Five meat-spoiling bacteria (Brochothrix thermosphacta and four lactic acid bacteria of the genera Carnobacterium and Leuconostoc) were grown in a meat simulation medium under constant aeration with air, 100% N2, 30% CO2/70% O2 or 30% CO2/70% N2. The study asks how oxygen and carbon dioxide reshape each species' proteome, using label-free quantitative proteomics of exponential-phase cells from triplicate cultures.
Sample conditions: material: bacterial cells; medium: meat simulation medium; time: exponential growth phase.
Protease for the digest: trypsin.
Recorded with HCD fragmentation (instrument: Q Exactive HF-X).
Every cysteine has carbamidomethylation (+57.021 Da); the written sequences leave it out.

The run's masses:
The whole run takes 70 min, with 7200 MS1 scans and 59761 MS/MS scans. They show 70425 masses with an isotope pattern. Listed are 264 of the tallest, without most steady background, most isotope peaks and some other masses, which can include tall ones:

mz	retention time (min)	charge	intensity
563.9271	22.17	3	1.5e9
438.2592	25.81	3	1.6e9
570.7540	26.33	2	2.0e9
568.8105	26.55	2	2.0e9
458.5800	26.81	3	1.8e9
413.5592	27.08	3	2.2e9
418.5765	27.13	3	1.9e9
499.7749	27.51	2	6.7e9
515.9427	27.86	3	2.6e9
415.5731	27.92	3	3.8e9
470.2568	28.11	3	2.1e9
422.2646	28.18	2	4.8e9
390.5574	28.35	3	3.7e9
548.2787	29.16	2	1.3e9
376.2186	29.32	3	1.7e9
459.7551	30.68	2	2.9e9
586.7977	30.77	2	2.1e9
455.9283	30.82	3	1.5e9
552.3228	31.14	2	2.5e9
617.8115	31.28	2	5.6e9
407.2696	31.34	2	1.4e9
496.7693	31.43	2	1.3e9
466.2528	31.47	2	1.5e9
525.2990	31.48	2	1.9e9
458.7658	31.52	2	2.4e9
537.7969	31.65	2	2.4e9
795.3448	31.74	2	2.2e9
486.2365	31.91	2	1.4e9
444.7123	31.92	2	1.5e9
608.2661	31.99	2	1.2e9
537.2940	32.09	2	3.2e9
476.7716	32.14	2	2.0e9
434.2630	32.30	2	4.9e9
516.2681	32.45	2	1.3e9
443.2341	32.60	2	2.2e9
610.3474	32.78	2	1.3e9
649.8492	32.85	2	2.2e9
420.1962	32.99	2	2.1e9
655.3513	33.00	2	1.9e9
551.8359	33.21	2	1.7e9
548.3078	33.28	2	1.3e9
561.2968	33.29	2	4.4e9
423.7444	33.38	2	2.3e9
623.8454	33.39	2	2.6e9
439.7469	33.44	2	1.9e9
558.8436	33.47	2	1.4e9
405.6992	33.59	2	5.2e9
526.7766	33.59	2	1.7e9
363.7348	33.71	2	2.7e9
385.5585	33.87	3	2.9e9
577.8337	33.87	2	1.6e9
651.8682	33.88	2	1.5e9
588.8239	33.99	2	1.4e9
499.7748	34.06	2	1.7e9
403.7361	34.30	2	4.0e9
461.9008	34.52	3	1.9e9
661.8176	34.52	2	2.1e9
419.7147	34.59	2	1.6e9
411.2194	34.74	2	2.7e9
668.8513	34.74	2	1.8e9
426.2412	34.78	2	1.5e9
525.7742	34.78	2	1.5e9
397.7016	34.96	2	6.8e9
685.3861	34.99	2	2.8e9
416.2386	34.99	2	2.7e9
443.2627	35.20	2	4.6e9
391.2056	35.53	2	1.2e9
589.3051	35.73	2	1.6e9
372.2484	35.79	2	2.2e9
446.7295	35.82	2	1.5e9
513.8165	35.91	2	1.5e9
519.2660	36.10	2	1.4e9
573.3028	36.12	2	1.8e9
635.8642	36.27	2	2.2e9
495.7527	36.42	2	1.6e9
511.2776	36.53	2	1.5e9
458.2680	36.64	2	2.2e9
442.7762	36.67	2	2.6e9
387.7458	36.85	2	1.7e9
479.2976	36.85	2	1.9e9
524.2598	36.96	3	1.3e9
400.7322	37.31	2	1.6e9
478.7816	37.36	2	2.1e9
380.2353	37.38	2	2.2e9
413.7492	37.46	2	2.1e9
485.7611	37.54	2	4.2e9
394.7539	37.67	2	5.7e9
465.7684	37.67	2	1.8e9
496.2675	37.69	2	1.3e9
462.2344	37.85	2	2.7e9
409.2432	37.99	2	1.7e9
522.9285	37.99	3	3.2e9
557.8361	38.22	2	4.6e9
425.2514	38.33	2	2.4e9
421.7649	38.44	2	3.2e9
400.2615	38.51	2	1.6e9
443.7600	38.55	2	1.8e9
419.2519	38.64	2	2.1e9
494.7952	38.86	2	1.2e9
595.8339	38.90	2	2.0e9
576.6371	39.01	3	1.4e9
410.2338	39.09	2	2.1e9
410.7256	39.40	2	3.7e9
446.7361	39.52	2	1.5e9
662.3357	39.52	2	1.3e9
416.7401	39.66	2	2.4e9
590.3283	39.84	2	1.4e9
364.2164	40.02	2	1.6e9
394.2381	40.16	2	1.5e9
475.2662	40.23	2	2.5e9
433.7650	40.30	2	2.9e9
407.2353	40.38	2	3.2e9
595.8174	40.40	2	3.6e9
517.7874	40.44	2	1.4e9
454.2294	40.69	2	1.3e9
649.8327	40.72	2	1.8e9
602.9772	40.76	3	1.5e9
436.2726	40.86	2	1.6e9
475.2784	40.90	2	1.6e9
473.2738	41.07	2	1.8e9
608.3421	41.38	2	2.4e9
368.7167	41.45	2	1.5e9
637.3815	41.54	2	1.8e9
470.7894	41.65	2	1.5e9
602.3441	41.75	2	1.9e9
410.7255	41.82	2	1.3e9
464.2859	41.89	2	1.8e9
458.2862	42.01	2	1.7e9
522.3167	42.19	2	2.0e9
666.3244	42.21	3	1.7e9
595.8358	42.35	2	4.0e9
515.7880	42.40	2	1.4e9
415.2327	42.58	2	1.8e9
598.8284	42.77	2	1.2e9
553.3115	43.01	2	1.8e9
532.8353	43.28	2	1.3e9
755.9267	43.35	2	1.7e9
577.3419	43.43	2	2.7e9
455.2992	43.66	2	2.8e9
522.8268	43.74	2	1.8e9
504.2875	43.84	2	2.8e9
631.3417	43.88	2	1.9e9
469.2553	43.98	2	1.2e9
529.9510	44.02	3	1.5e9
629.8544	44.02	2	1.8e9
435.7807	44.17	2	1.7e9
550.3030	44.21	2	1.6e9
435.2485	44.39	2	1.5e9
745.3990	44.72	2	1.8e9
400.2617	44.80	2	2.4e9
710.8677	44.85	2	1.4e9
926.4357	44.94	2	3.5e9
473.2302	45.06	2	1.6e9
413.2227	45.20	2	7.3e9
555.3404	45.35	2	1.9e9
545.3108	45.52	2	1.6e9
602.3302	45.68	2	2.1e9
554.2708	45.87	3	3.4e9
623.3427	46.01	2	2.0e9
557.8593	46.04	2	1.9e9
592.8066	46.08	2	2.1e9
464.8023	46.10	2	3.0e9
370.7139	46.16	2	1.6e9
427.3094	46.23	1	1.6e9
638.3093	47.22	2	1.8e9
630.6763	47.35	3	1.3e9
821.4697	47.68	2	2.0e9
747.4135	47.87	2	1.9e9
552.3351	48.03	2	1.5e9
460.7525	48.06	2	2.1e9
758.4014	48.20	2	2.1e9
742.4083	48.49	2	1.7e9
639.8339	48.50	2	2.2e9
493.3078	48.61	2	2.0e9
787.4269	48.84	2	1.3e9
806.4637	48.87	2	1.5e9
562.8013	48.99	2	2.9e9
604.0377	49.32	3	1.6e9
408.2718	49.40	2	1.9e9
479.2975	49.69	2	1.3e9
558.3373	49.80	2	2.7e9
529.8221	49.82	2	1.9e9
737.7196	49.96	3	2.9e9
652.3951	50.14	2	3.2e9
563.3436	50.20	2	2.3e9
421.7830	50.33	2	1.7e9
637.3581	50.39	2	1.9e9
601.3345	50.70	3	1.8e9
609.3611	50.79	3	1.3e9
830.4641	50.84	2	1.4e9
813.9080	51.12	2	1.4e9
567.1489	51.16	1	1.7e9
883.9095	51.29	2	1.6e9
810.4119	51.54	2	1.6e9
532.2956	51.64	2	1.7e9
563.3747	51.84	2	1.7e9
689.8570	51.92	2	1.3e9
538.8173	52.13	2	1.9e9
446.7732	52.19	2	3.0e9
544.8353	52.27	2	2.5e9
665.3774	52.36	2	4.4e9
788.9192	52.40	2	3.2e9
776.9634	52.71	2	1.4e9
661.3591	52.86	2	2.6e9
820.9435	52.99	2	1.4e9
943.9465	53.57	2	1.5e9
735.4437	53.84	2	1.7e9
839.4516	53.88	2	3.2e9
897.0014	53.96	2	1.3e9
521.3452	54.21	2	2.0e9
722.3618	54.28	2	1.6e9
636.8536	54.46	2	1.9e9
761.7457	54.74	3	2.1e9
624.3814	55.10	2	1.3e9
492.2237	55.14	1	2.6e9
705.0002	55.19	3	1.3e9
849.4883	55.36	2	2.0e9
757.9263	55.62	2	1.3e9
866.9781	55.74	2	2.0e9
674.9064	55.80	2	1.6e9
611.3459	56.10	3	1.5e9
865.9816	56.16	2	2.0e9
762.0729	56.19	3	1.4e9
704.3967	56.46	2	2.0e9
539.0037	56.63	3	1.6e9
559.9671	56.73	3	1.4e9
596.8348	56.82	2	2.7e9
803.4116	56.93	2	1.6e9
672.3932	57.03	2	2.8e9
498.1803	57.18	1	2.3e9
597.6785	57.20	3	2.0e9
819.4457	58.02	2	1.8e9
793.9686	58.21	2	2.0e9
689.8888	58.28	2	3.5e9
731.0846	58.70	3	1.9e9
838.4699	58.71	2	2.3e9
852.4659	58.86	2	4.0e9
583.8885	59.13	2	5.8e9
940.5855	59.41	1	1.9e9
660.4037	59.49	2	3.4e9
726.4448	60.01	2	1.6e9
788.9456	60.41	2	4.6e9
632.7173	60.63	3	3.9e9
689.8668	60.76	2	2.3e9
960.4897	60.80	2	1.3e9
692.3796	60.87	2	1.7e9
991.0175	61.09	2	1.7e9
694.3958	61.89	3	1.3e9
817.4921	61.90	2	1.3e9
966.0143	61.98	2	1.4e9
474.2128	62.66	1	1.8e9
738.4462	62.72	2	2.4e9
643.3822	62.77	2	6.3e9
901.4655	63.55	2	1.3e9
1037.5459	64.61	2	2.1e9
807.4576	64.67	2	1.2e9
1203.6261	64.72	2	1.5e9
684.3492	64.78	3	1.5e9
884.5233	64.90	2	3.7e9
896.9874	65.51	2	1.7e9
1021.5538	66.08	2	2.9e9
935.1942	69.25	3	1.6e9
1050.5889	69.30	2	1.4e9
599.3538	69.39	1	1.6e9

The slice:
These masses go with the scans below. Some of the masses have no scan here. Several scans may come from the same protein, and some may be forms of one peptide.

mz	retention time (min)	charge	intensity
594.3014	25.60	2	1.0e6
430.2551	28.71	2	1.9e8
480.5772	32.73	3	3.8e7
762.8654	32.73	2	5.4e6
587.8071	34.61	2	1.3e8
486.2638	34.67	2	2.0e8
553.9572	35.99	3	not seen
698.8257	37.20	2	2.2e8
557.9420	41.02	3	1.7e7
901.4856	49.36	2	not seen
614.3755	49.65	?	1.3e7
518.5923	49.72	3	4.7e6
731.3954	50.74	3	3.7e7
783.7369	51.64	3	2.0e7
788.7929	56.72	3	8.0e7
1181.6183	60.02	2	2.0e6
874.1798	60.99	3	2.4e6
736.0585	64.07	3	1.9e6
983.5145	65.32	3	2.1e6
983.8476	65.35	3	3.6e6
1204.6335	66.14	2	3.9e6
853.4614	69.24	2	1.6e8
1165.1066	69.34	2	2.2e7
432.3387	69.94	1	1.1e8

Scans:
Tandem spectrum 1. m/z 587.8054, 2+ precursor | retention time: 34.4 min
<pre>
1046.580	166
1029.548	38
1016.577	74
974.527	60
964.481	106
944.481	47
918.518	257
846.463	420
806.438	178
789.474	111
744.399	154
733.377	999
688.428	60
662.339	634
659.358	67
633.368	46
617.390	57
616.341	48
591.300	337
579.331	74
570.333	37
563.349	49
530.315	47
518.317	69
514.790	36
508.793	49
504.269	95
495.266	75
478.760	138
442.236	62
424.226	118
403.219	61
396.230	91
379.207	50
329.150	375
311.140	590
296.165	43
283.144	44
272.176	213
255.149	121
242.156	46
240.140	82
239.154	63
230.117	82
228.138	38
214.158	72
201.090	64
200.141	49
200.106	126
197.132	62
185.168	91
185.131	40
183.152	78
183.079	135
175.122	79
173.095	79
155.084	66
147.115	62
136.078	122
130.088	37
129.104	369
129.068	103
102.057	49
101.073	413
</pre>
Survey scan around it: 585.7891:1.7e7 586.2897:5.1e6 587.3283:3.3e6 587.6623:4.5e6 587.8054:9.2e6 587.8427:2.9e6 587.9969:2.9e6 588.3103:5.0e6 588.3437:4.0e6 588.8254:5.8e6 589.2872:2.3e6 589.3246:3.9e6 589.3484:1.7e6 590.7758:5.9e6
Best hit: EAQIAASTMPR (confidence 99%)
From: Glutamate--tRNA ligase (gltX, A0A1D2LJ95)
Labelled peaks: 733.377 -> y7 | 662.339 -> y6 | 311.140 -> b3-H2O | 846.463 -> y8 | 101.073 -> imm(Q) | 329.150 -> b3 | 591.300 -> y5 | 272.176 -> y2 | 478.760 -> y9-H2O++ | 183.079 -> b2-H2O | 200.106 -> internal AQ | 255.149 -> y2-NH3 | 424.226 -> b4-H2O | 504.269 -> y4 | 230.117 -> internal AAS | 173.095 -> a2 | 175.122 -> y1 | 495.266 -> b5-H2O | 214.158 -> internal QI-CO | 201.090 -> b2 | 442.236 -> b4 | 403.219 -> y3 | 974.527 -> y9 | 102.057 -> a1 | 242.156 -> internal QI | 185.131 -> internal IA
Probable co-eluting peptide: KQETAVFVPR (2+), giving 518.317 -> y4 | 617.390 -> y5 | 688.428 -> y6 | 789.474 -> y7 | 918.518 -> y8 | 1046.580 -> y9

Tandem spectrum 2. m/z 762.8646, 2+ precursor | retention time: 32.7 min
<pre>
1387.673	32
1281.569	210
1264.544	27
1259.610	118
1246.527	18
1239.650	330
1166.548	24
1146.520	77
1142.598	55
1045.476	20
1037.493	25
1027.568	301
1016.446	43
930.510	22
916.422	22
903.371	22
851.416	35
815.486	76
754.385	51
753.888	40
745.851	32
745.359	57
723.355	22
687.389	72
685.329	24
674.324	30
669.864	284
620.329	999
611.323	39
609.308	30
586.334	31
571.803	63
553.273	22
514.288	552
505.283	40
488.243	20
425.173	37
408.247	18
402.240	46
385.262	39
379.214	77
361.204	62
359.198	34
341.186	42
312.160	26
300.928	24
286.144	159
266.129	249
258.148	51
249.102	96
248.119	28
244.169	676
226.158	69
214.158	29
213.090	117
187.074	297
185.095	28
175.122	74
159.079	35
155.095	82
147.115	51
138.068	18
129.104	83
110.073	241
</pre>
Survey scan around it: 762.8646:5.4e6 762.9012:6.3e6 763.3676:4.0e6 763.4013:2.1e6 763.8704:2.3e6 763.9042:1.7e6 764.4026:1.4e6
Best hit: HQITENQWEDPK (confidence 90%)
From: UPF0122 protein BTBSAS_80082 (ylxM, A0A1D2K7J0)
Labelled peaks: 244.169 -> y2 | 266.129 -> b2 | 110.073 -> imm(H) | 1281.569 -> b10 | 1259.610 -> y10 | 249.102 -> b2-NH3 | 129.104 -> y1-H2O | 1146.520 -> y9 | 379.214 -> b3 | 226.158 -> y2-H2O | 361.204 -> b3-H2O | 147.115 -> y1 | 341.186 -> y3-H2O | 851.416 -> b7 | 359.198 -> y3 | 1387.673 -> y11 | 609.308 -> b5 | 674.324 -> y5 | 248.119 -> b2-H2O | 1264.544 -> b10-NH3 | 1037.493 -> b8 | 1166.548 -> b9 | 685.329 -> y11-H2O++ | 723.355 -> b6 | 916.422 -> y7 | 1045.476 -> y8 | 488.243 -> y4

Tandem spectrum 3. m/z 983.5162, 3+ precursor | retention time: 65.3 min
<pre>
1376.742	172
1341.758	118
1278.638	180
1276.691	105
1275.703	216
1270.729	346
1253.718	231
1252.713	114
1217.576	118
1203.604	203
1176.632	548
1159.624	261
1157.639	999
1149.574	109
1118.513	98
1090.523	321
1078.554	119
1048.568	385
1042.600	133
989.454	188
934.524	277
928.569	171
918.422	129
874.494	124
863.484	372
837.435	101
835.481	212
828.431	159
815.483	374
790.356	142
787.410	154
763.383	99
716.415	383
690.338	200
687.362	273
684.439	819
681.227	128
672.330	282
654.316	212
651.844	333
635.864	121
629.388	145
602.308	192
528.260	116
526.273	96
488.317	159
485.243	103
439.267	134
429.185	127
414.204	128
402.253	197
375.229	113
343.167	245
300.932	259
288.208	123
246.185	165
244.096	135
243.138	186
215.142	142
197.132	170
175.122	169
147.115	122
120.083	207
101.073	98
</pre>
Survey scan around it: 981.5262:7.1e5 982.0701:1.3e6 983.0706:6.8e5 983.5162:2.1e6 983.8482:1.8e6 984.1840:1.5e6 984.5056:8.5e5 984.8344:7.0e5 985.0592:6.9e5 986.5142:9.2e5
Best hit: MPTTLTAASTDIVAAQTVQNAFSNLNLR (confidence 90%)
From: Glycerol-3-phosphate dehydrogenase [NAD(P)+] (gpsA, A0A291C1L3)
Labelled peaks: 1176.632 -> y10 | 1048.568 -> y9 | 716.415 -> y6 | 863.484 -> y7 | 1090.523 -> b11 | 934.524 -> y8 | 1275.703 -> y11 | 120.083 -> imm(F) | 1203.604 -> b12 | 402.253 -> y3 | 1376.742 -> y12 | 175.122 -> y1 | 787.410 -> b8 | 629.388 -> y5 | 288.208 -> y2 | 101.073 -> imm(Q) | 526.273 -> b5-H2O

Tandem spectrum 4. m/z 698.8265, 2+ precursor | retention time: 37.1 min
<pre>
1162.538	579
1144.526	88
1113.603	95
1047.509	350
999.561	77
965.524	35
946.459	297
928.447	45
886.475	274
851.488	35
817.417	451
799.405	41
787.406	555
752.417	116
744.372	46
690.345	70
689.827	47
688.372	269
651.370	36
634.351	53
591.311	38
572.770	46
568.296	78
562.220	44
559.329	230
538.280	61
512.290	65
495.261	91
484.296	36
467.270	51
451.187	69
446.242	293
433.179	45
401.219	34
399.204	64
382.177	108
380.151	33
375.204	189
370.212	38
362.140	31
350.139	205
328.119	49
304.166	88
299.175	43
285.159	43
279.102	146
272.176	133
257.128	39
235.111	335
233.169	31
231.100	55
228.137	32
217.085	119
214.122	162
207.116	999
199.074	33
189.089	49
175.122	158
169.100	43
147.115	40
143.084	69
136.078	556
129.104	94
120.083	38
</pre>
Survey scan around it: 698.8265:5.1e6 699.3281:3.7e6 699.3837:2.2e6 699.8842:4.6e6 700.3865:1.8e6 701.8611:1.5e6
Best hit: AYDTEEELAAER (confidence 99%)
From: Glutamate--tRNA ligase (gltX, A0A1D2LJ95)
Labelled peaks: 207.116 -> a2 | 1162.538 -> y10 | 136.078 -> imm(Y) | 817.417 -> y7 | 1047.509 -> y9 | 235.111 -> b2 | 946.459 -> y8 | 446.242 -> y4 | 688.372 -> y6 | 559.329 -> y5 | 350.139 -> b3 | 375.204 -> y3 | 175.122 -> y1 | 279.102 -> internal YD | 217.085 -> internal DT | 304.166 -> y2 | 1144.526 -> y10-H2O | 143.084 -> internal AA | 451.187 -> b4 | 231.100 -> internal TE | 189.089 -> internal DT-CO | 572.770 -> y10-H2O++ | 433.179 -> b4-H2O | 928.447 -> y8-H2O | 562.220 -> b5-H2O | 799.405 -> y7-H2O | 380.151 -> internal YDT | 199.074 -> internal DT-H2O | 362.140 -> internal YDT-H2O

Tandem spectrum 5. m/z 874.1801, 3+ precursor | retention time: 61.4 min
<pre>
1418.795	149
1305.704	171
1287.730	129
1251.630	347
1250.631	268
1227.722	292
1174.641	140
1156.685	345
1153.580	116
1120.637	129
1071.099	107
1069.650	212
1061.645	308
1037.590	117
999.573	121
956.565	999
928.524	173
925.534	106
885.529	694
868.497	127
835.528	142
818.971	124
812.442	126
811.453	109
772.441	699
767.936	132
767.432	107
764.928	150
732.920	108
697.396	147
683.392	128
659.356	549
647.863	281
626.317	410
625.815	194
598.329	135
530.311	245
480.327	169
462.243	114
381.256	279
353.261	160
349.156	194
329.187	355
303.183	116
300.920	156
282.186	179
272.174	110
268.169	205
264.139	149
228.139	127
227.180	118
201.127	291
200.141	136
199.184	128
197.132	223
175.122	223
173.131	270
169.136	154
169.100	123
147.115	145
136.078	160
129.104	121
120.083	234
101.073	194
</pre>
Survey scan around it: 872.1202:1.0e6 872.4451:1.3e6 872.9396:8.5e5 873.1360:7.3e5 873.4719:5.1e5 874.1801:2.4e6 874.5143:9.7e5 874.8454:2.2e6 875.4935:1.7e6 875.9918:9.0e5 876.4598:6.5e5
Best hit: VPAIVNQLSDKEVASIALIENLQR (confidence 90%)
From: DNA-binding protein Spo0J-like (noc, A0A1D2JYU8)
Labelled peaks: 956.565 -> y8 | 772.441 -> y6 | 885.529 -> y7 | 659.356 -> y5 | 329.187 -> internal QLS | 1156.685 -> y10 | 1227.722 -> y11 | 201.127 -> internal LS | 647.863 -> b12++ | 381.256 -> b4 | 173.131 -> internal LS-CO | 530.311 -> y4 | 175.122 -> y1 | 197.132 -> b2 | 1069.650 -> y9 | 268.169 -> b3 | 101.073 -> imm(Q) | 282.186 -> internal PAI | 480.327 -> b5 | 353.261 -> a4 | 169.136 -> a2 | 697.396 -> b13++ | 200.141 -> internal NL-CO | 767.936 -> b15-H2O++ isotope | 1120.637 -> y20++ | 199.184 -> internal LI-CO | 868.497 -> b17++ | 228.139 -> internal NL | 169.100 -> internal PA | 227.180 -> internal LI | 1037.590 -> b20-NH3++ | 303.183 -> y2 | 732.920 -> b14++ | 767.432 -> b15-H2O++ | 1071.099 -> y19++

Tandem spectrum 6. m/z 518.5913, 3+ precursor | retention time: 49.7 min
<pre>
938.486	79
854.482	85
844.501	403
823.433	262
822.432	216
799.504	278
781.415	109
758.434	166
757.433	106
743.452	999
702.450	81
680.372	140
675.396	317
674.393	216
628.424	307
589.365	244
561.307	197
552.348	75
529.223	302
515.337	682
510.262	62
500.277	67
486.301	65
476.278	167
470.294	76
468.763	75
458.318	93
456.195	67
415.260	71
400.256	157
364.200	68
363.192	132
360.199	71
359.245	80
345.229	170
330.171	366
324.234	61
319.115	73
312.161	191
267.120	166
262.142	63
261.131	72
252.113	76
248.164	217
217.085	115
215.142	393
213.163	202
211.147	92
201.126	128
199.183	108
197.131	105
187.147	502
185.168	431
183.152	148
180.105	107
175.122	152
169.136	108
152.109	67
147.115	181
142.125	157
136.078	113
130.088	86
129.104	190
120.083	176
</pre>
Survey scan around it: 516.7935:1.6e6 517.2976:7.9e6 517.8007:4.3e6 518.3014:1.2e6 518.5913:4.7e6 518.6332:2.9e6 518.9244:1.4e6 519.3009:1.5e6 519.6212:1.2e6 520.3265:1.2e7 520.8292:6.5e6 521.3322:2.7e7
Best hit: NHGYGPFTGLDTFK (confidence 90%)
From: Pyridoxal phosphate-dependent aminotransferase (CNY62_01705, A0A1D2LZ97)
Labelled peaks: 529.223 -> b5 | 129.104 -> y1-H2O | 147.115 -> y1 | 120.083 -> imm(F) | 680.372 -> y6 | 136.078 -> imm(Y) | 781.415 -> y7 | 130.088 -> y1-NH3 | 252.113 -> b2 | 510.262 -> y4
Probable co-eluting peptide: VLM(ox)LSDLAR (2+), giving 175.122 -> y1 | 213.163 -> b2 | 359.245 -> y3 | 360.199 -> b3 | 561.307 -> y5 | 674.393 -> y6

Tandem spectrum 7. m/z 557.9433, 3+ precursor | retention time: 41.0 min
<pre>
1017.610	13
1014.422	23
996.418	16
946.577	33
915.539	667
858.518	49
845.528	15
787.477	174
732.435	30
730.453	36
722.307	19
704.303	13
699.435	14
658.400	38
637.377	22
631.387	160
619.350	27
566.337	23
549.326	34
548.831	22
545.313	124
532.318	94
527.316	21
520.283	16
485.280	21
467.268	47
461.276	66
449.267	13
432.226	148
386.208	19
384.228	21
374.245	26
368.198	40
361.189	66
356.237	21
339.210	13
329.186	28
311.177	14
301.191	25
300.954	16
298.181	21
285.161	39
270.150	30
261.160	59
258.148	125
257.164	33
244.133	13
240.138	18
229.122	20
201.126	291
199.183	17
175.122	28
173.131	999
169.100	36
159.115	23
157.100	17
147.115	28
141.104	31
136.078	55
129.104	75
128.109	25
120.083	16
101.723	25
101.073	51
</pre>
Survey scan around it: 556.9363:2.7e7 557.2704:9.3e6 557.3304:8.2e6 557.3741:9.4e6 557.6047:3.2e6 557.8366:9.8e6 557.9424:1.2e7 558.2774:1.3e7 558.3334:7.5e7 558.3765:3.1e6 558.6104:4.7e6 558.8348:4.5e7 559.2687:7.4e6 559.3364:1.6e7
Best hit: EYKEDGYEIIAGER (confidence 90%)
From: DNA-binding protein Spo0J-like (noc, A0A1D2JYU8)
Labelled peaks: 432.226 -> y4 | 545.313 -> y5 | 361.189 -> y3 | 136.078 -> imm(Y) | 658.400 -> y6 | 175.122 -> y1 | 1014.422 -> b8 | 722.307 -> b6 | 996.418 -> b8-H2O | 704.303 -> b6-H2O

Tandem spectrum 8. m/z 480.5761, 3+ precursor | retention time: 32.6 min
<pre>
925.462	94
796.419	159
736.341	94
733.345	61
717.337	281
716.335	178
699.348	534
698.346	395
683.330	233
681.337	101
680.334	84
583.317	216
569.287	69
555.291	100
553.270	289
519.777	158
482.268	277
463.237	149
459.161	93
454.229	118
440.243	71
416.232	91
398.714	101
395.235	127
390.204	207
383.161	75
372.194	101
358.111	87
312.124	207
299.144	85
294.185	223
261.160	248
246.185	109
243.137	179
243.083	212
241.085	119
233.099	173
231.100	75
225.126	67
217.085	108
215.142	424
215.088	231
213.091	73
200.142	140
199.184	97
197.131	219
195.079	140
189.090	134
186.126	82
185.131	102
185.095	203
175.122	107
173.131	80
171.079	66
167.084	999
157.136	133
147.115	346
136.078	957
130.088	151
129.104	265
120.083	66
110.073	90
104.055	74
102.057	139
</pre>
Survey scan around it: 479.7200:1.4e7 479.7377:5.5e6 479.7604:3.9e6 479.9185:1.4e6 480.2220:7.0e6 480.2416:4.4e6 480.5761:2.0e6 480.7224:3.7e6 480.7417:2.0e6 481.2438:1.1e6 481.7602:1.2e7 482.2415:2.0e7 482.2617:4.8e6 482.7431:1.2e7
Best hit: EEAALEINEQHR picked at isotope +1 (confidence 99%)
From: Glycerol-3-phosphate dehydrogenase [NAD(P)+] (gpsA, A0A291C1L3)
Labelled peaks: 683.330 -> y5 | 312.124 -> b3-H2O | 796.419 -> y6 | 519.777 -> y8++ | 463.237 -> y7++ | 102.057 -> a1 | 241.085 -> b2-H2O | 454.229 -> y7-H2O++ | 175.122 -> y1 | 398.714 -> y6++ | 555.291 -> y9++ | 925.462 -> y7 | 110.073 -> imm(H) | 231.100 -> a2 | 383.161 -> b4-H2O | 440.243 -> y3 | 569.287 -> y4

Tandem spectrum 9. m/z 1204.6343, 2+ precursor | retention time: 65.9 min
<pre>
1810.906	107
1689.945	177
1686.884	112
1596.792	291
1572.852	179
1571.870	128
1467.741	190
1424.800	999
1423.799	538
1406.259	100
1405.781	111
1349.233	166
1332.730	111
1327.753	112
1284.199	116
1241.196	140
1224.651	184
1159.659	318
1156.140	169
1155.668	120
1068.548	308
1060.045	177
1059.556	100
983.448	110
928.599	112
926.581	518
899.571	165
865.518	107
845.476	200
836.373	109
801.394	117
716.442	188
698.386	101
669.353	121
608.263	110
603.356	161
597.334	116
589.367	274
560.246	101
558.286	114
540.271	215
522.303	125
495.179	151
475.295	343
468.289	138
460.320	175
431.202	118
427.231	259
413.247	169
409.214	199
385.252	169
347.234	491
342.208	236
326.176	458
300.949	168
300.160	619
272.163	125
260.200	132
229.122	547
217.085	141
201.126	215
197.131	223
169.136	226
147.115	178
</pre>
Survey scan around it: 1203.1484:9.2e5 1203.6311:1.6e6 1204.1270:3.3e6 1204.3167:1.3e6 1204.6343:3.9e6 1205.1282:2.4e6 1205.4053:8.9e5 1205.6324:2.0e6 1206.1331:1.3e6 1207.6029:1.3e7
Best hit: TGIPVETIENETEEYIEISIK picked at isotope +1 (confidence 99%)
From: DNA-binding protein Spo0J-like (noc, A0A1D2JYU8)
Labelled peaks: 347.234 -> y3 | 326.176 -> internal PVE | 1068.548 -> y18++ | 1596.792 -> y13 | 589.367 -> y5 | 1467.741 -> y12 | 1224.651 -> y10 | 147.115 -> y1 | 1060.045 -> y18-NH3++ | 460.320 -> y4 | 468.289 -> b5 | 260.200 -> y2 | 272.163 -> b3 | 669.353 -> internal PVETIE | 597.334 -> b6 | 865.518 -> y7 | 1810.906 -> y15 | 698.386 -> b7 | 1059.556 -> y18-H2O++

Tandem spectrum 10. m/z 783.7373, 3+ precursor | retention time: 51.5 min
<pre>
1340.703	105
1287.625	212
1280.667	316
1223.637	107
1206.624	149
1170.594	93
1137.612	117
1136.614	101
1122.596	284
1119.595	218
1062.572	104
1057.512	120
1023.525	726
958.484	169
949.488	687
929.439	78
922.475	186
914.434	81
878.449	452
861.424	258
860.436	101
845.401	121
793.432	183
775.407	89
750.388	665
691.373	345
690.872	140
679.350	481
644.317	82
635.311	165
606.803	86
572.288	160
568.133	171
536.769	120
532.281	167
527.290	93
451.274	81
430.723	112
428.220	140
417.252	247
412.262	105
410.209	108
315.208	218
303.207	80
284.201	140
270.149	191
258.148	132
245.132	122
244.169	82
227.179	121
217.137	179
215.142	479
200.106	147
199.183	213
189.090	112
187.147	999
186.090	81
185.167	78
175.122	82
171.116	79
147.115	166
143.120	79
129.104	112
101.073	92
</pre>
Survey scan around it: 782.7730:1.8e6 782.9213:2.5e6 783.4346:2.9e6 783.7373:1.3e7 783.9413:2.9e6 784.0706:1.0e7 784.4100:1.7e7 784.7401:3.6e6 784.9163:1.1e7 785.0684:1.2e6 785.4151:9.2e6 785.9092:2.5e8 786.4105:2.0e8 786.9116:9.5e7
Best hit: TIEDKEEINASGLAQAFDNGVK (confidence 99%)
From: Putative enzyme structurally related to dihydroxyacetone/glyceraldehyde kinase (yloV, A0A2X0SGJ7)
Labelled peaks: 187.147 -> a2 | 949.488 -> y9 | 750.388 -> y7 | 679.350 -> y6 | 215.142 -> b2 | 878.449 -> y8 | 861.424 -> y8-NH3 | 417.252 -> y4 | 1119.595 -> y11 | 1287.625 -> b12 | 958.484 -> b8 | 532.281 -> y5 | 147.115 -> y1 | 635.311 -> b12-H2O++ | 572.288 -> b10++ | 1206.624 -> y12 | 200.106 -> internal AQ | 428.220 -> internal EINA | 258.148 -> internal KE | 845.401 -> b7 | 536.769 -> b9++ | 430.723 -> y8-H2O++ | 129.104 -> y1-H2O | 1062.572 -> y10 | 860.436 -> y8-H2O | 101.073 -> imm(Q) | 606.803 -> b11-H2O++ | 644.317 -> b12++ | 186.090 -> internal NA | 303.207 -> y3 | 143.120 -> internal GL-CO | 171.116 -> internal GL

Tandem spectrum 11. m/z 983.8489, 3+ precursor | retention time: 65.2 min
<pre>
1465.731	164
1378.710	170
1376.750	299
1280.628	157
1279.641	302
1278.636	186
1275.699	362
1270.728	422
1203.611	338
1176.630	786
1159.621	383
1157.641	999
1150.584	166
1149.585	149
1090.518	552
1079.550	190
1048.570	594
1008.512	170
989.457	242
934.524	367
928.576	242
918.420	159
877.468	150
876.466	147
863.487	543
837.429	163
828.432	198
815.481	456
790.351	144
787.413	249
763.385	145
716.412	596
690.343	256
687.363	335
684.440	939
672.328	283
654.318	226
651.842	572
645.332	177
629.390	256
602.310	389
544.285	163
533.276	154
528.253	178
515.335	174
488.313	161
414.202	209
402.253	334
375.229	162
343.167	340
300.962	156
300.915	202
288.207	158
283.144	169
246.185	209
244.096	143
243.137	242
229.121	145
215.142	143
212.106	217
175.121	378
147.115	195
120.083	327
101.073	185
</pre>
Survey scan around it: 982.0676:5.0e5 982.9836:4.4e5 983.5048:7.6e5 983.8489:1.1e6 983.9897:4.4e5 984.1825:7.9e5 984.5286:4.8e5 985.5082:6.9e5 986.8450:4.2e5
Compared with scan 3, this peptide measures about 1.00 Da heavier. Shared peaks include scan 3's y3, y6, y7, y8, y9, y10, y11 and y12.
Best hit: MPTTLTAASTDIVAAQ(deam)TVQNAFSNLNLR (confidence 50%); or MPTTLTAASTDIVAAQTVQNAFSNLNLR picked at isotope +1 (confidence 40%)
From: Glycerol-3-phosphate dehydrogenase [NAD(P)+] (gpsA, A0A291C1L3)
Labelled peaks under the best match: 1176.630 -> y10 | 716.412 -> y6 | 1048.570 -> y9 | 1090.518 -> b11 | 863.487 -> y7 | 175.121 -> y1 | 934.524 -> y8 | 1275.699 -> y11 | 1203.611 -> b12 | 402.253 -> y3 | 120.083 -> imm(F) | 1376.750 -> y12 | 787.413 -> b8 | 101.073 -> imm(Q) | 645.332 -> b6 | 515.335 -> y4 | 544.285 -> b5 | 288.207 -> y2

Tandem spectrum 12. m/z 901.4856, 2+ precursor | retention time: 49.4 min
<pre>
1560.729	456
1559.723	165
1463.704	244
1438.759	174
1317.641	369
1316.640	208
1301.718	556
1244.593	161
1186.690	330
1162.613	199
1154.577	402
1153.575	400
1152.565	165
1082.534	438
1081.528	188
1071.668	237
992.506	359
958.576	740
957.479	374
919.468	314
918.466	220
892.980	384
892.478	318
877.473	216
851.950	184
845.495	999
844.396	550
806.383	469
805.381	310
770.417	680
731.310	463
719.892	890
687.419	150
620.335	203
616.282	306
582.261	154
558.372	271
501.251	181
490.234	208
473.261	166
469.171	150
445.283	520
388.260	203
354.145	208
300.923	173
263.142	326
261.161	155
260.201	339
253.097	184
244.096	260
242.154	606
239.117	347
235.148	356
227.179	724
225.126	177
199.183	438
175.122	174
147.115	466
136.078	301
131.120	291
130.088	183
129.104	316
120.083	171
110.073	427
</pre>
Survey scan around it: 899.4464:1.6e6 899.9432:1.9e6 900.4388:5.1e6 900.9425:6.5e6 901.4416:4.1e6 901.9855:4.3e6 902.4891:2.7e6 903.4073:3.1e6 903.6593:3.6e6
Best hit: VYTHDDIIGTEIGGALK (confidence 99%)
From: Glycerol-3-phosphate dehydrogenase [NAD(P)+] (gpsA, A0A291C1L3)
Labelled peaks: 845.495 -> y9 | 719.892 -> y14++ | 958.576 -> y10 | 227.179 -> internal II | 770.417 -> y15++ | 1301.718 -> y13 | 844.396 -> b7 | 445.283 -> y5 | 147.115 -> y1 | 731.310 -> b6 | 199.183 -> internal II-CO | 110.073 -> imm(H) | 892.980 -> prec-NH3++ | 957.479 -> b8 | 235.148 -> a2 | 239.117 -> internal TH | 260.201 -> y2 | 1186.690 -> y12 | 263.142 -> b2 | 892.478 -> prec-H2O++ | 129.104 -> y1-H2O | 616.282 -> b5 | 136.078 -> imm(Y) | 558.372 -> y6 | 1071.668 -> y11 | 354.145 -> internal THD | 388.260 -> y4 | 253.097 -> internal HD | 851.950 -> y16++ | 130.088 -> y1-NH3 | 501.251 -> b4 | 473.261 -> a4 | 1244.593 -> b11 | 687.419 -> y7 | 469.171 -> internal THDD
Probable co-eluting peptide: LQNEYAYLSLDEGER (2+), giving 175.122 -> y1 | 242.154 -> b2 | 490.234 -> y4 | 805.381 -> y7 | 918.466 -> y8 | 1081.528 -> y9 | 1082.534 -> b9 | 1152.565 -> y10

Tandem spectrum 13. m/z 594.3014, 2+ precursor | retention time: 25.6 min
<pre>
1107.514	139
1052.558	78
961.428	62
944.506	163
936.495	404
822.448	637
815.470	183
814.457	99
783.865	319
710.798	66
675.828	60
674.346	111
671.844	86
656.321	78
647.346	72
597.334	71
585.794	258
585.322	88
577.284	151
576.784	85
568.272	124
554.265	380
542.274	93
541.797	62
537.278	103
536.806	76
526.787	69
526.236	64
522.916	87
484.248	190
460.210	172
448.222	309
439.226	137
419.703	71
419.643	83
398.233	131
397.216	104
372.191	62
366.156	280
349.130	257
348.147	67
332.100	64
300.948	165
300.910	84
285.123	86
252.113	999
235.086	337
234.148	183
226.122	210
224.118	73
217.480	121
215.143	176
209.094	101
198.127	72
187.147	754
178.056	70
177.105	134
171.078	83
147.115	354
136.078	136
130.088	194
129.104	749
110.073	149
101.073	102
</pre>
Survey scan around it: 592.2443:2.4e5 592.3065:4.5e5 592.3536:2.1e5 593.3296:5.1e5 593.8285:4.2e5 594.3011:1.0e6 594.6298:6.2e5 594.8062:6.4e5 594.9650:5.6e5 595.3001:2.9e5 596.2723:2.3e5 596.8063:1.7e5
Best hit: NHNPQISYSK (confidence 99%)
From: Lipocalin-like domain-containing protein (BTBSAS_20212, A0A2X0S6I7)
Labelled peaks: 252.113 -> b2 | 129.104 -> y1-H2O | 822.448 -> y7 | 936.495 -> y8 | 147.115 -> y1 | 235.086 -> b2-NH3 | 366.156 -> b3 | 585.794 -> prec-NH3++ | 349.130 -> b3-NH3 | 130.088 -> y1-NH3 | 484.248 -> y4 | 234.148 -> y2 | 110.073 -> imm(H) | 136.078 -> imm(Y) | 397.216 -> y3 | 537.278 -> y9++ | 101.073 -> imm(Q) | 224.118 -> a2 | 597.334 -> y5 | 348.147 -> b3-H2O

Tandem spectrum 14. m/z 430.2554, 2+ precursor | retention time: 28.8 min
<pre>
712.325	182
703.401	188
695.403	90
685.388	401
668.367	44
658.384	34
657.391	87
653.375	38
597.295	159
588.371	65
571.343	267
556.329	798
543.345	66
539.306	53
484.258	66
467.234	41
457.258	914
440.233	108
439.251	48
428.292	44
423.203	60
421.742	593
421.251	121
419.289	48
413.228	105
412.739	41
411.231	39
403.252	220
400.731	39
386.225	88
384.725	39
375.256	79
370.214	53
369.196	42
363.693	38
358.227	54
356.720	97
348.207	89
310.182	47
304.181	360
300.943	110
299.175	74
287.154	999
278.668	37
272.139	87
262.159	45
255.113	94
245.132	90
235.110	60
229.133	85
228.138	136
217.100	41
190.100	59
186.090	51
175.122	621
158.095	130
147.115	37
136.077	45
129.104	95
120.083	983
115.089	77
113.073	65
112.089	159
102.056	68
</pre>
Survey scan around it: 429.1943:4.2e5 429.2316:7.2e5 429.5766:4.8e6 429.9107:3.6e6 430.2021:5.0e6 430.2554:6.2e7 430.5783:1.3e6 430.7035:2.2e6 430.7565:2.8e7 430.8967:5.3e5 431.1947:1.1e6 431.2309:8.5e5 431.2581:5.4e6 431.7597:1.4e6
Best hit: FRVPANR (confidence 95%)
From: Glutamate--tRNA ligase (gltX, A0A1D2LJ95)
Labelled peaks: 287.154 -> b2-NH3 | 120.083 -> imm(F) | 457.258 -> y4 | 556.329 -> y5 | 175.122 -> y1 | 421.742 -> prec-NH3++ | 685.388 -> b6 | 304.181 -> b2 | 571.343 -> b5 | 403.252 -> b3 | 112.089 -> imm(R-NH3) | 158.095 -> y1-NH3 | 421.251 -> prec-H2O++ | 440.233 -> y4-NH3 | 356.720 -> y6++ | 695.403 -> y6-NH3 | 348.207 -> y6-NH3++ | 386.225 -> b3-NH3 | 272.139 -> y2-NH3 | 657.391 -> a6 | 229.133 -> y4++ | 375.256 -> a3 | 543.345 -> a5 | 539.306 -> y5-NH3 | 186.090 -> internal AN | 439.251 -> y4-H2O | 668.367 -> b6-NH3 | 278.668 -> y5++

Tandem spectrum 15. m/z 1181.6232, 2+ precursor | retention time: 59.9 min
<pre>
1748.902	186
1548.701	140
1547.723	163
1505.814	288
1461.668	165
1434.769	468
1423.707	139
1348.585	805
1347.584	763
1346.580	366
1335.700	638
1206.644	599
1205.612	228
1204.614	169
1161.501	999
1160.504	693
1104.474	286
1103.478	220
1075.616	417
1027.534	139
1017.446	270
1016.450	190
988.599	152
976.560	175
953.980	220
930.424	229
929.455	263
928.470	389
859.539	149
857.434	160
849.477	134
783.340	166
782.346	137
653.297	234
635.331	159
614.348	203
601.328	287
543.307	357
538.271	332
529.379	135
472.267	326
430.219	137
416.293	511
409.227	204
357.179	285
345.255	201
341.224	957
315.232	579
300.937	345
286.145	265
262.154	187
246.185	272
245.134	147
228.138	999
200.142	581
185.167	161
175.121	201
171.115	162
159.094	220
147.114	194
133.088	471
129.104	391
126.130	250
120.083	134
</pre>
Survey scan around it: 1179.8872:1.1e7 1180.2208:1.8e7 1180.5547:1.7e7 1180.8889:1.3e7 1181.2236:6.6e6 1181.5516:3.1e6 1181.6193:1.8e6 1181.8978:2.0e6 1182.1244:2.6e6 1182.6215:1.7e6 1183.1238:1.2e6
Best hit: NIIMAADQAVEMSETTQIAVVK (confidence 99%)
From: Putative enzyme structurally related to dihydroxyacetone/glyceraldehyde kinase (yloV, A0A2X0SGJ7)
Labelled peaks: 228.138 -> b2 | 341.224 -> b3 | 1335.700 -> y12 | 200.142 -> a2 | 416.293 -> y4 | 1434.769 -> y13 | 1075.616 -> y10 | 129.104 -> y1-H2O | 928.470 -> b9 | 543.307 -> b5 | 472.267 -> b4 | 1505.814 -> y14 | 246.185 -> y2 | 614.348 -> b6 | 345.255 -> y3 | 147.114 -> y1 | 1748.902 -> y16 | 857.434 -> b8 | 859.539 -> y8 | 1027.534 -> b10 | 529.379 -> y5

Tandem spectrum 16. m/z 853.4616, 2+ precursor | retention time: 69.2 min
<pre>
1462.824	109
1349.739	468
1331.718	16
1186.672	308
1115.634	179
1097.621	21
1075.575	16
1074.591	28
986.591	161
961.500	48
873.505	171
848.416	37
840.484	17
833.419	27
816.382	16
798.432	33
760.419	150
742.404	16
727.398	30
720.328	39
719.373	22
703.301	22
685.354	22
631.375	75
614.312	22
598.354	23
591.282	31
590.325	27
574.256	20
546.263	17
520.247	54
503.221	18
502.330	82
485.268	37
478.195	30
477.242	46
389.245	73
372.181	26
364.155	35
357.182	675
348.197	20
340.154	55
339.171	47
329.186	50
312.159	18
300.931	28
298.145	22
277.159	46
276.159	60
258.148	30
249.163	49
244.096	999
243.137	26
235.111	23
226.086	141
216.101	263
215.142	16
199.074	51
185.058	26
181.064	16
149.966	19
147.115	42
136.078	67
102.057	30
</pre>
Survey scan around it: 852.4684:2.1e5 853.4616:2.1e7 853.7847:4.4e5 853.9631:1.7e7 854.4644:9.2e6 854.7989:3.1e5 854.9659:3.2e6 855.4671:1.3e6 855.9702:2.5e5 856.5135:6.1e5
Best hit: NEIYAELIEELLEK (confidence 99%)
From: Glutamate--tRNA ligase (gltX, A0A1D2LJ95)
Labelled peaks: 244.096 -> b2 | 357.182 -> b3 | 1349.739 -> y11 | 1186.672 -> y10 | 216.101 -> a2 | 1115.634 -> y9 | 873.505 -> y7 | 986.591 -> y8 | 760.419 -> y6 | 226.086 -> b2-H2O | 1462.824 -> y12 | 502.330 -> y4 | 631.375 -> y5 | 389.245 -> y3 | 136.078 -> imm(Y) | 276.159 -> y2 | 340.154 -> b3-NH3 | 520.247 -> b4 | 329.186 -> a3 | 249.163 -> internal IY-CO | 339.171 -> b3-H2O | 477.242 -> internal EIYA | 277.159 -> internal IY | 147.115 -> y1 | 720.328 -> b6 | 485.268 -> internal ELIE | 364.155 -> internal YAE | 591.282 -> b5 | 102.057 -> imm(E) | 258.148 -> y2-H2O | 833.419 -> b7 | 243.137 -> internal EI | 372.181 -> internal IEE | 235.111 -> internal YA | 703.301 -> b6-NH3 | 1097.621 -> y9-H2O | 348.197 -> internal IYA | 574.256 -> b5-NH3 | 503.221 -> b4-NH3 | 215.142 -> internal EI-CO | 816.382 -> b7-NH3 | 1331.718 -> y11-H2O | 742.404 -> y6-H2O

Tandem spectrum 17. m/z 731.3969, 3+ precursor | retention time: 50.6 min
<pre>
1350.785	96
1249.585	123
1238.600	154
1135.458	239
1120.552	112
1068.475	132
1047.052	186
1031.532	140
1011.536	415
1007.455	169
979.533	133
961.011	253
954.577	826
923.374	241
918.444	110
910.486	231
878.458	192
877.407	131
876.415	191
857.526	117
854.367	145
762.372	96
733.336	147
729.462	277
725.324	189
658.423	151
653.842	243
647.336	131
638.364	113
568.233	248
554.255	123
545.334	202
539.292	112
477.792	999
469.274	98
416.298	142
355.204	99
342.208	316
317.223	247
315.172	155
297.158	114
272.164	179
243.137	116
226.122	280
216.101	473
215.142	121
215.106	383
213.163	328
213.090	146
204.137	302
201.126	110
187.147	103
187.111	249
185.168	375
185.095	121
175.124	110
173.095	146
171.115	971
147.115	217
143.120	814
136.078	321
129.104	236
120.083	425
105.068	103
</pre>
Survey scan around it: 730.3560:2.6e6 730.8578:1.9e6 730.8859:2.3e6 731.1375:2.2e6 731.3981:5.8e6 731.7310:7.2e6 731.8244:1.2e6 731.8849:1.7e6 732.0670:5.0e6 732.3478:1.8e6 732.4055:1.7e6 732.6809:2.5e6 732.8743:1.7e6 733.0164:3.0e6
Best hit: VATTGQM(ox)HGPELPQAIEVLGK (confidence 99%)
From: Glutamate--tRNA ligase (gltX, A0A1D2LJ95)
Labelled peaks: 477.792 -> y9++ | 171.115 -> b2 | 954.577 -> y9 | 143.120 -> a2 | 1011.536 -> y19++ | 185.168 -> internal VL-CO | 213.163 -> internal VL | 342.208 -> internal IEV | 204.137 -> y2 | 226.122 -> internal PQ | 729.462 -> y7 | 961.011 -> y18++ | 187.111 -> y2-NH3 | 317.223 -> y3 | 129.104 -> y1-H2O | 910.486 -> y17++ | 147.115 -> y1 | 545.334 -> y5 | 1047.052 -> y20++ | 272.164 -> b3 | 1238.600 -> b12 | 658.423 -> y6 | 173.095 -> internal AT | 979.533 -> y19-CH4SO++ | 554.255 -> b11-H2O++ | 215.142 -> internal EL-CO | 857.526 -> y8 | 243.137 -> internal EL | 297.158 -> internal PQA | 638.364 -> internal PQAIEV | 539.292 -> internal PQAIE | 355.204 -> b4-H2O | 469.274 -> y9-NH3++ | 1350.785 -> y13

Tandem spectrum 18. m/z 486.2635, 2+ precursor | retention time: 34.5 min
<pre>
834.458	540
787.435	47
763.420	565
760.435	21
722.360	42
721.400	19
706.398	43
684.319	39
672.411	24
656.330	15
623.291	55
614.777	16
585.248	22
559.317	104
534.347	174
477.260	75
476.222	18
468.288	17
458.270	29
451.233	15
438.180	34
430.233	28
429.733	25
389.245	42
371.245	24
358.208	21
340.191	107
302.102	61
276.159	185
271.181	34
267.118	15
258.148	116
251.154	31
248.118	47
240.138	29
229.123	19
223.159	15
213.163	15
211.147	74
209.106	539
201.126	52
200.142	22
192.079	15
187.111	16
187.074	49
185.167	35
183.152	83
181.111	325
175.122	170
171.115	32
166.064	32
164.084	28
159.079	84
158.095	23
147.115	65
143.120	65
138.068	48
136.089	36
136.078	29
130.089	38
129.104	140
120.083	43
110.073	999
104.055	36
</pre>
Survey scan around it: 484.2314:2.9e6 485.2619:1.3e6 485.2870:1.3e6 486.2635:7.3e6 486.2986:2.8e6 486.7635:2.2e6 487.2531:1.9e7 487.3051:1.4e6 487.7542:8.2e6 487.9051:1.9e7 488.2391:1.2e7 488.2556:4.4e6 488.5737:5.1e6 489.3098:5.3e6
Best hit: HAGGDFVLR (confidence 99%)
From: Glutamate--tRNA ligase (gltX, A0A1D2LJ95)
Labelled peaks: 110.073 -> imm(H) | 763.420 -> y7 | 834.458 -> y8 | 209.106 -> b2 | 181.111 -> a2 | 534.347 -> y4 | 175.122 -> y1 | 477.260 -> prec-H2O++ | 248.118 -> b3-H2O | 706.398 -> y6 | 120.083 -> imm(F) | 684.319 -> b7 | 185.167 -> internal VL-CO | 438.180 -> b5 | 271.181 -> y2-NH3 | 158.095 -> y1-NH3 | 585.248 -> b6 | 213.163 -> internal VL

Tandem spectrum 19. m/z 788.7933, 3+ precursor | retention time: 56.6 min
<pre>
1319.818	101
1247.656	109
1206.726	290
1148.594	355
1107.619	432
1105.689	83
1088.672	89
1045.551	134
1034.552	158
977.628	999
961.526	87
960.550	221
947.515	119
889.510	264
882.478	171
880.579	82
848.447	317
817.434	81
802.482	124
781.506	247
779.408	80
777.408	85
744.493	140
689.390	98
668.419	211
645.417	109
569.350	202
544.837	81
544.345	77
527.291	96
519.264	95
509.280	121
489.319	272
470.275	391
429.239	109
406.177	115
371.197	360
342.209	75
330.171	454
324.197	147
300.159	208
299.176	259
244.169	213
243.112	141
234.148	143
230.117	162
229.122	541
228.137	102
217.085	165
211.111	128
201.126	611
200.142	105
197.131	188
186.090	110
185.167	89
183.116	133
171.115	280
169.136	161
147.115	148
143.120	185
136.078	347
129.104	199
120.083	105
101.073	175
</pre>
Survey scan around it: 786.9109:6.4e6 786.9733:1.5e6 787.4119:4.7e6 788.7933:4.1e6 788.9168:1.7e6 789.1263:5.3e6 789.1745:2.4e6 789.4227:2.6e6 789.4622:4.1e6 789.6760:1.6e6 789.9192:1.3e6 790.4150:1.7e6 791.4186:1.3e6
Best hit: EVIGQINQYLTQPVIVVHVSK (confidence 99%)
From: Glycerol-3-phosphate dehydrogenase [NAD(P)+] (gpsA, A0A291C1L3)
Labelled peaks: 977.628 -> y9 | 201.126 -> a2 | 229.122 -> b2 | 470.275 -> y4 | 136.078 -> imm(Y) | 171.115 -> internal IG | 489.319 -> y9++ | 299.176 -> internal IGQ | 781.506 -> y7 | 668.419 -> y6 | 569.350 -> y5 | 129.104 -> y1-H2O | 197.131 -> internal PV | 143.120 -> internal IG-CO | 101.073 -> imm(Q) | 882.478 -> b8 | 230.117 -> internal TQ | 169.136 -> internal PV-CO | 147.115 -> y1 | 324.197 -> b3-H2O | 234.148 -> y2 | 243.112 -> internal NQ | 1045.551 -> b9 | 211.111 -> b2-H2O | 509.280 -> b5-H2O | 406.177 -> internal NQY | 186.090 -> internal GQ | 645.417 -> internal PVIVVH | 200.142 -> internal IN-CO | 228.137 -> internal IN | 1319.818 -> y12 | 527.291 -> b5 | 519.264 -> internal INQY | 1088.672 -> y10-NH3 | 1105.689 -> y10 | 880.579 -> y8 | 544.837 -> y10-NH3++ | 544.345 -> y10-H2O++ | 342.209 -> b3
Probable co-eluting peptide: TDLVNSVAEATELSK (2+), giving 217.085 -> b2 | 330.171 -> b3 | 429.239 -> b4 | 777.408 -> y7 | 848.447 -> y8 | 947.515 -> y9 | 1034.552 -> y10 | 1148.594 -> y11

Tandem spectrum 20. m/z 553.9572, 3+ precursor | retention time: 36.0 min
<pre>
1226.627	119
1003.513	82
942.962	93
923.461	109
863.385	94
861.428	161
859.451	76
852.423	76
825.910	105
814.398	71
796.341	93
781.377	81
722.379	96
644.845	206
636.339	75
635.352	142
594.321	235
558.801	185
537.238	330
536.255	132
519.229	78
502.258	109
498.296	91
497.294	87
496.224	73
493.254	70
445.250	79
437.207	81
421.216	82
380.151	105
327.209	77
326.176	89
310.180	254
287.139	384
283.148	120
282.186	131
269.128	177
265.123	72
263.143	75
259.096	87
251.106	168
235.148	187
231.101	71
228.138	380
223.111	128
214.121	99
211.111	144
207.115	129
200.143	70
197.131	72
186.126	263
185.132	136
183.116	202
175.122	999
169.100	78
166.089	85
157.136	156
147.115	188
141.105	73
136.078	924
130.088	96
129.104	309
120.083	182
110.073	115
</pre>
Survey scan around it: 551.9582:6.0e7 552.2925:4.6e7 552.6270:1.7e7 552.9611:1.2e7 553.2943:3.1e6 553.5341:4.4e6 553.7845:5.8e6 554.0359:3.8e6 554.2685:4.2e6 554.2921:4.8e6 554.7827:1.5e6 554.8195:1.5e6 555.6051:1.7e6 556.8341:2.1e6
Best hit: EELTAIEEAHAYKR (confidence 90%)
From: DNA-binding protein Spo0J-like (noc, A0A1D2JYU8)
Labelled peaks: 175.122 -> y1 | 136.078 -> imm(Y) | 594.321 -> y10++ | 644.845 -> y11++ | 558.801 -> y9++ | 110.073 -> imm(H) | 502.258 -> y8++ | 259.096 -> b2 | 1003.513 -> y8 | 231.101 -> a2 | 493.254 -> y8-H2O++
Probable co-eluting peptide: LNVYAGTEHPHAAQSPVEYK (4+), giving 147.115 -> y1 | 228.138 -> b2 | 310.180 -> y2 | 327.209 -> b3 | 635.352 -> y5 | 722.379 -> y6 | 1226.627 -> y11

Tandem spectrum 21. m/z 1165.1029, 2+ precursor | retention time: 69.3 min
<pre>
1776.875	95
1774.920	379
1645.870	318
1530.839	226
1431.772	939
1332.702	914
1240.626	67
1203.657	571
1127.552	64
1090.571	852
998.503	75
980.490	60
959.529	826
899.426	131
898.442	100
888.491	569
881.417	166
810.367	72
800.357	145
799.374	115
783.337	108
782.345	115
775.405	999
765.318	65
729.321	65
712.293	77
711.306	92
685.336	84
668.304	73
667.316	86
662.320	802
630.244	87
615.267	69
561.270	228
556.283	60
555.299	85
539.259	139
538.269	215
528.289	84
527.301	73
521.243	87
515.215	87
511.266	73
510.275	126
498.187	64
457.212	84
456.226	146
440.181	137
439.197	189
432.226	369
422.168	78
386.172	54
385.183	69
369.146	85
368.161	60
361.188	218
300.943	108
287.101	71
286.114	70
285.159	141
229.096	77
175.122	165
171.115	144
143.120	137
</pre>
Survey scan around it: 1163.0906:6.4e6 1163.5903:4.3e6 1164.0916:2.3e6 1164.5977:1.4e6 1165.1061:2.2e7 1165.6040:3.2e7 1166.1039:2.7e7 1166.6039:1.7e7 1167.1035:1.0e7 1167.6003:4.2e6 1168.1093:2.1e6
Best hit: AVNNGVEDVVELMAIITEAGER (confidence 99%)
From: Putative enzyme structurally related to dihydroxyacetone/glyceraldehyde kinase (yloV, A0A2X0SGJ7)
Labelled peaks: 775.405 -> y7 | 1431.772 -> y13 | 1332.702 -> y12 | 1090.571 -> y10 | 959.529 -> y9 | 662.320 -> y6 | 1203.657 -> y11 | 888.491 -> y8 | 1774.920 -> y16 | 432.226 -> y4 | 1645.870 -> y15 | 561.270 -> y5 | 1530.839 -> y14 | 361.188 -> y3 | 538.269 -> b6-NH3 | 439.197 -> b5-NH3 | 881.417 -> b9-NH3 | 175.122 -> y1 | 456.226 -> b5 | 171.115 -> b2 | 285.159 -> b3 | 143.120 -> a2 | 799.374 -> b8 | 782.345 -> b8-NH3 | 898.442 -> b9 | 667.316 -> b7-NH3 | 555.299 -> b6 | 229.096 -> internal NN | 527.301 -> a6 | 980.490 -> b10-NH3

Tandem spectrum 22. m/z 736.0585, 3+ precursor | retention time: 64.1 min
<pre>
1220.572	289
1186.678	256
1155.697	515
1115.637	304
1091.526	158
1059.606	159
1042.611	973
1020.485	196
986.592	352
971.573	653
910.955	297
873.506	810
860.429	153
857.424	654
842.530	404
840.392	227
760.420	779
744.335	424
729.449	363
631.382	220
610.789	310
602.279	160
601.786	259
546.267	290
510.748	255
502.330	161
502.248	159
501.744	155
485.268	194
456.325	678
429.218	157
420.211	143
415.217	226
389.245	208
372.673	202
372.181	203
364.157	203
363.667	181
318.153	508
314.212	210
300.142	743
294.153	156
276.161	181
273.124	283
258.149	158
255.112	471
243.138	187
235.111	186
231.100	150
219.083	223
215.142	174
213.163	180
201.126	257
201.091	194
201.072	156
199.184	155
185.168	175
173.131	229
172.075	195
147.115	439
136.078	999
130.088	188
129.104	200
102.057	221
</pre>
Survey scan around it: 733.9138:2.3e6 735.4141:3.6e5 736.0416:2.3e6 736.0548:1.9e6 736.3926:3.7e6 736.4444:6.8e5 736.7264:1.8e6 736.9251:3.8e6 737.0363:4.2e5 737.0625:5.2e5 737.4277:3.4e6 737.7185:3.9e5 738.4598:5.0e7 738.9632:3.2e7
Compared with scan 16, the neutral mass is about 500.25 Da heavier. Shared peaks include scan 16's y2, y3, y4, y6, y7, y8, y9 and y10. Moved by the same mass: that scan's b2 to 744.335 (b6 here), b3 to 857.424 (b7 here), b4 to 1020.485 (b8 here), b5 to 1091.526 (b9 here), b6 to 1220.572 (b10 here).
Best hit: QSERNEIYAELIEELLEK (confidence 99%)
From: Glutamate--tRNA ligase (gltX, A0A1D2LJ95)
Labelled peaks: 136.078 -> imm(Y) | 873.506 -> y7 | 760.420 -> y6 | 857.424 -> b7 | 147.115 -> y1 | 744.335 -> b6 | 986.592 -> y8 | 610.789 -> b10++ | 1115.637 -> y9 | 546.267 -> b9++ | 1220.572 -> b10 | 601.786 -> b10-H2O++ | 1186.678 -> y10 | 510.748 -> b8++ | 840.392 -> b7-NH3 | 102.057 -> imm(E) | 389.245 -> y3 | 364.157 -> b6-NH3++ | 372.181 -> internal IEE | 372.673 -> b6++ | 129.104 -> y1-H2O | 1020.485 -> b8 | 485.268 -> internal ELIE | 201.091 -> internal AE | 130.088 -> y1-NH3 | 243.138 -> internal EI | 235.111 -> internal YA | 276.161 -> y2 | 363.667 -> b6-H2O++ | 215.142 -> internal EI-CO | 502.330 -> y4 | 602.279 -> b10-NH3++ | 502.248 -> b8-H2O++ isotope | 258.149 -> y2-H2O | 1091.526 -> b9 | 429.218 -> b7++ | 501.744 -> b8-H2O++ | 420.211 -> b7-H2O++
Probable co-eluting peptide: MSVLAELCLPLVK (2+), giving 219.083 -> b2 | 318.153 -> b3 | 456.325 -> y4 | 842.530 -> y7 | 971.573 -> y8 | 1042.611 -> y9 | 1155.697 -> y10

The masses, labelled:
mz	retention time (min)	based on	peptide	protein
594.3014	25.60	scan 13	NHNPQISYSK	Lipocalin-like domain-containing protein (A0A2X0S6I7)
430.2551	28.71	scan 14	FRVPANR	gltX
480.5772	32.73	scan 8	EEAALEINEQHR picked at isotope +1	gpsA
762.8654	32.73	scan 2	HQITENQWEDPK	ylxM
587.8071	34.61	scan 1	EAQIAASTMPR	gltX
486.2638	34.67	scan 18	HAGGDFVLR	gltX
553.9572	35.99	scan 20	EELTAIEEAHAYKR	noc
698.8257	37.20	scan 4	AYDTEEELAAER	gltX
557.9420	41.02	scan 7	EYKEDGYEIIAGER	noc
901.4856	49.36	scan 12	VYTHDDIIGTEIGGALK	gpsA
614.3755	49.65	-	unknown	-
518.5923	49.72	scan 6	NHGYGPFTGLDTFK	Pyridoxal phosphate-dependent aminotransferase (A0A1D2LZ97)
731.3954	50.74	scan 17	VATTGQM(ox)HGPELPQAIEVLGK	gltX
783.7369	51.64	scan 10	TIEDKEEINASGLAQAFDNGVK	yloV
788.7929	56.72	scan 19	EVIGQINQYLTQPVIVVHVSK	gpsA
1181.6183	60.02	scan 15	NIIMAADQAVEMSETTQIAVVK	yloV
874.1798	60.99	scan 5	VPAIVNQLSDKEVASIALIENLQR	noc
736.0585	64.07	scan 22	QSERNEIYAELIEELLEK	gltX
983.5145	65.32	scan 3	MPTTLTAASTDIVAAQTVQNAFSNLNLR	gpsA
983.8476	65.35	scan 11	MPTTLTAASTDIVAAQ(deam)TVQNAFSNLNLR (uncertain)	gpsA
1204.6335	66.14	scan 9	TGIPVETIENETEEYIEISIK picked at isotope +1	noc
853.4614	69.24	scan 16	NEIYAELIEELLEK	gltX
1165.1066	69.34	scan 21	AVNNGVEDVVELMAIITEAGER	yloV
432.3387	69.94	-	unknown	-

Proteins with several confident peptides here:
- Scans 1, 4, 14, 16, 17, 18 and 22: 7 peptides of Glutamate--tRNA ligase (gltX, A0A1D2LJ95). These scans cover residues 34-42, 88-105, 111-133, 160-166 and 458-478 of its 489 residues.
- Scans 3, 8, 11, 12 and 19: 4 peptides of Glycerol-3-phosphate dehydrogenase [NAD(P)+] (gpsA, A0A291C1L3). These scans cover residues 36-47, 88-108 and 150-194 of its 335 residues.
- Scans 5, 7, 9 and 20: 4 peptides of DNA-binding protein Spo0J-like (noc, A0A1D2JYU8). These scans cover residues 75-88, 101-138 and 257-277 of its 282 residues.
- Scans 10, 15 and 21: 3 peptides of Putative enzyme structurally related to dihydroxyacetone/glyceraldehyde kinase (yloV, A0A2X0SGJ7). These scans cover residues 98-119, 147-168 and 392-413 of its 551 residues.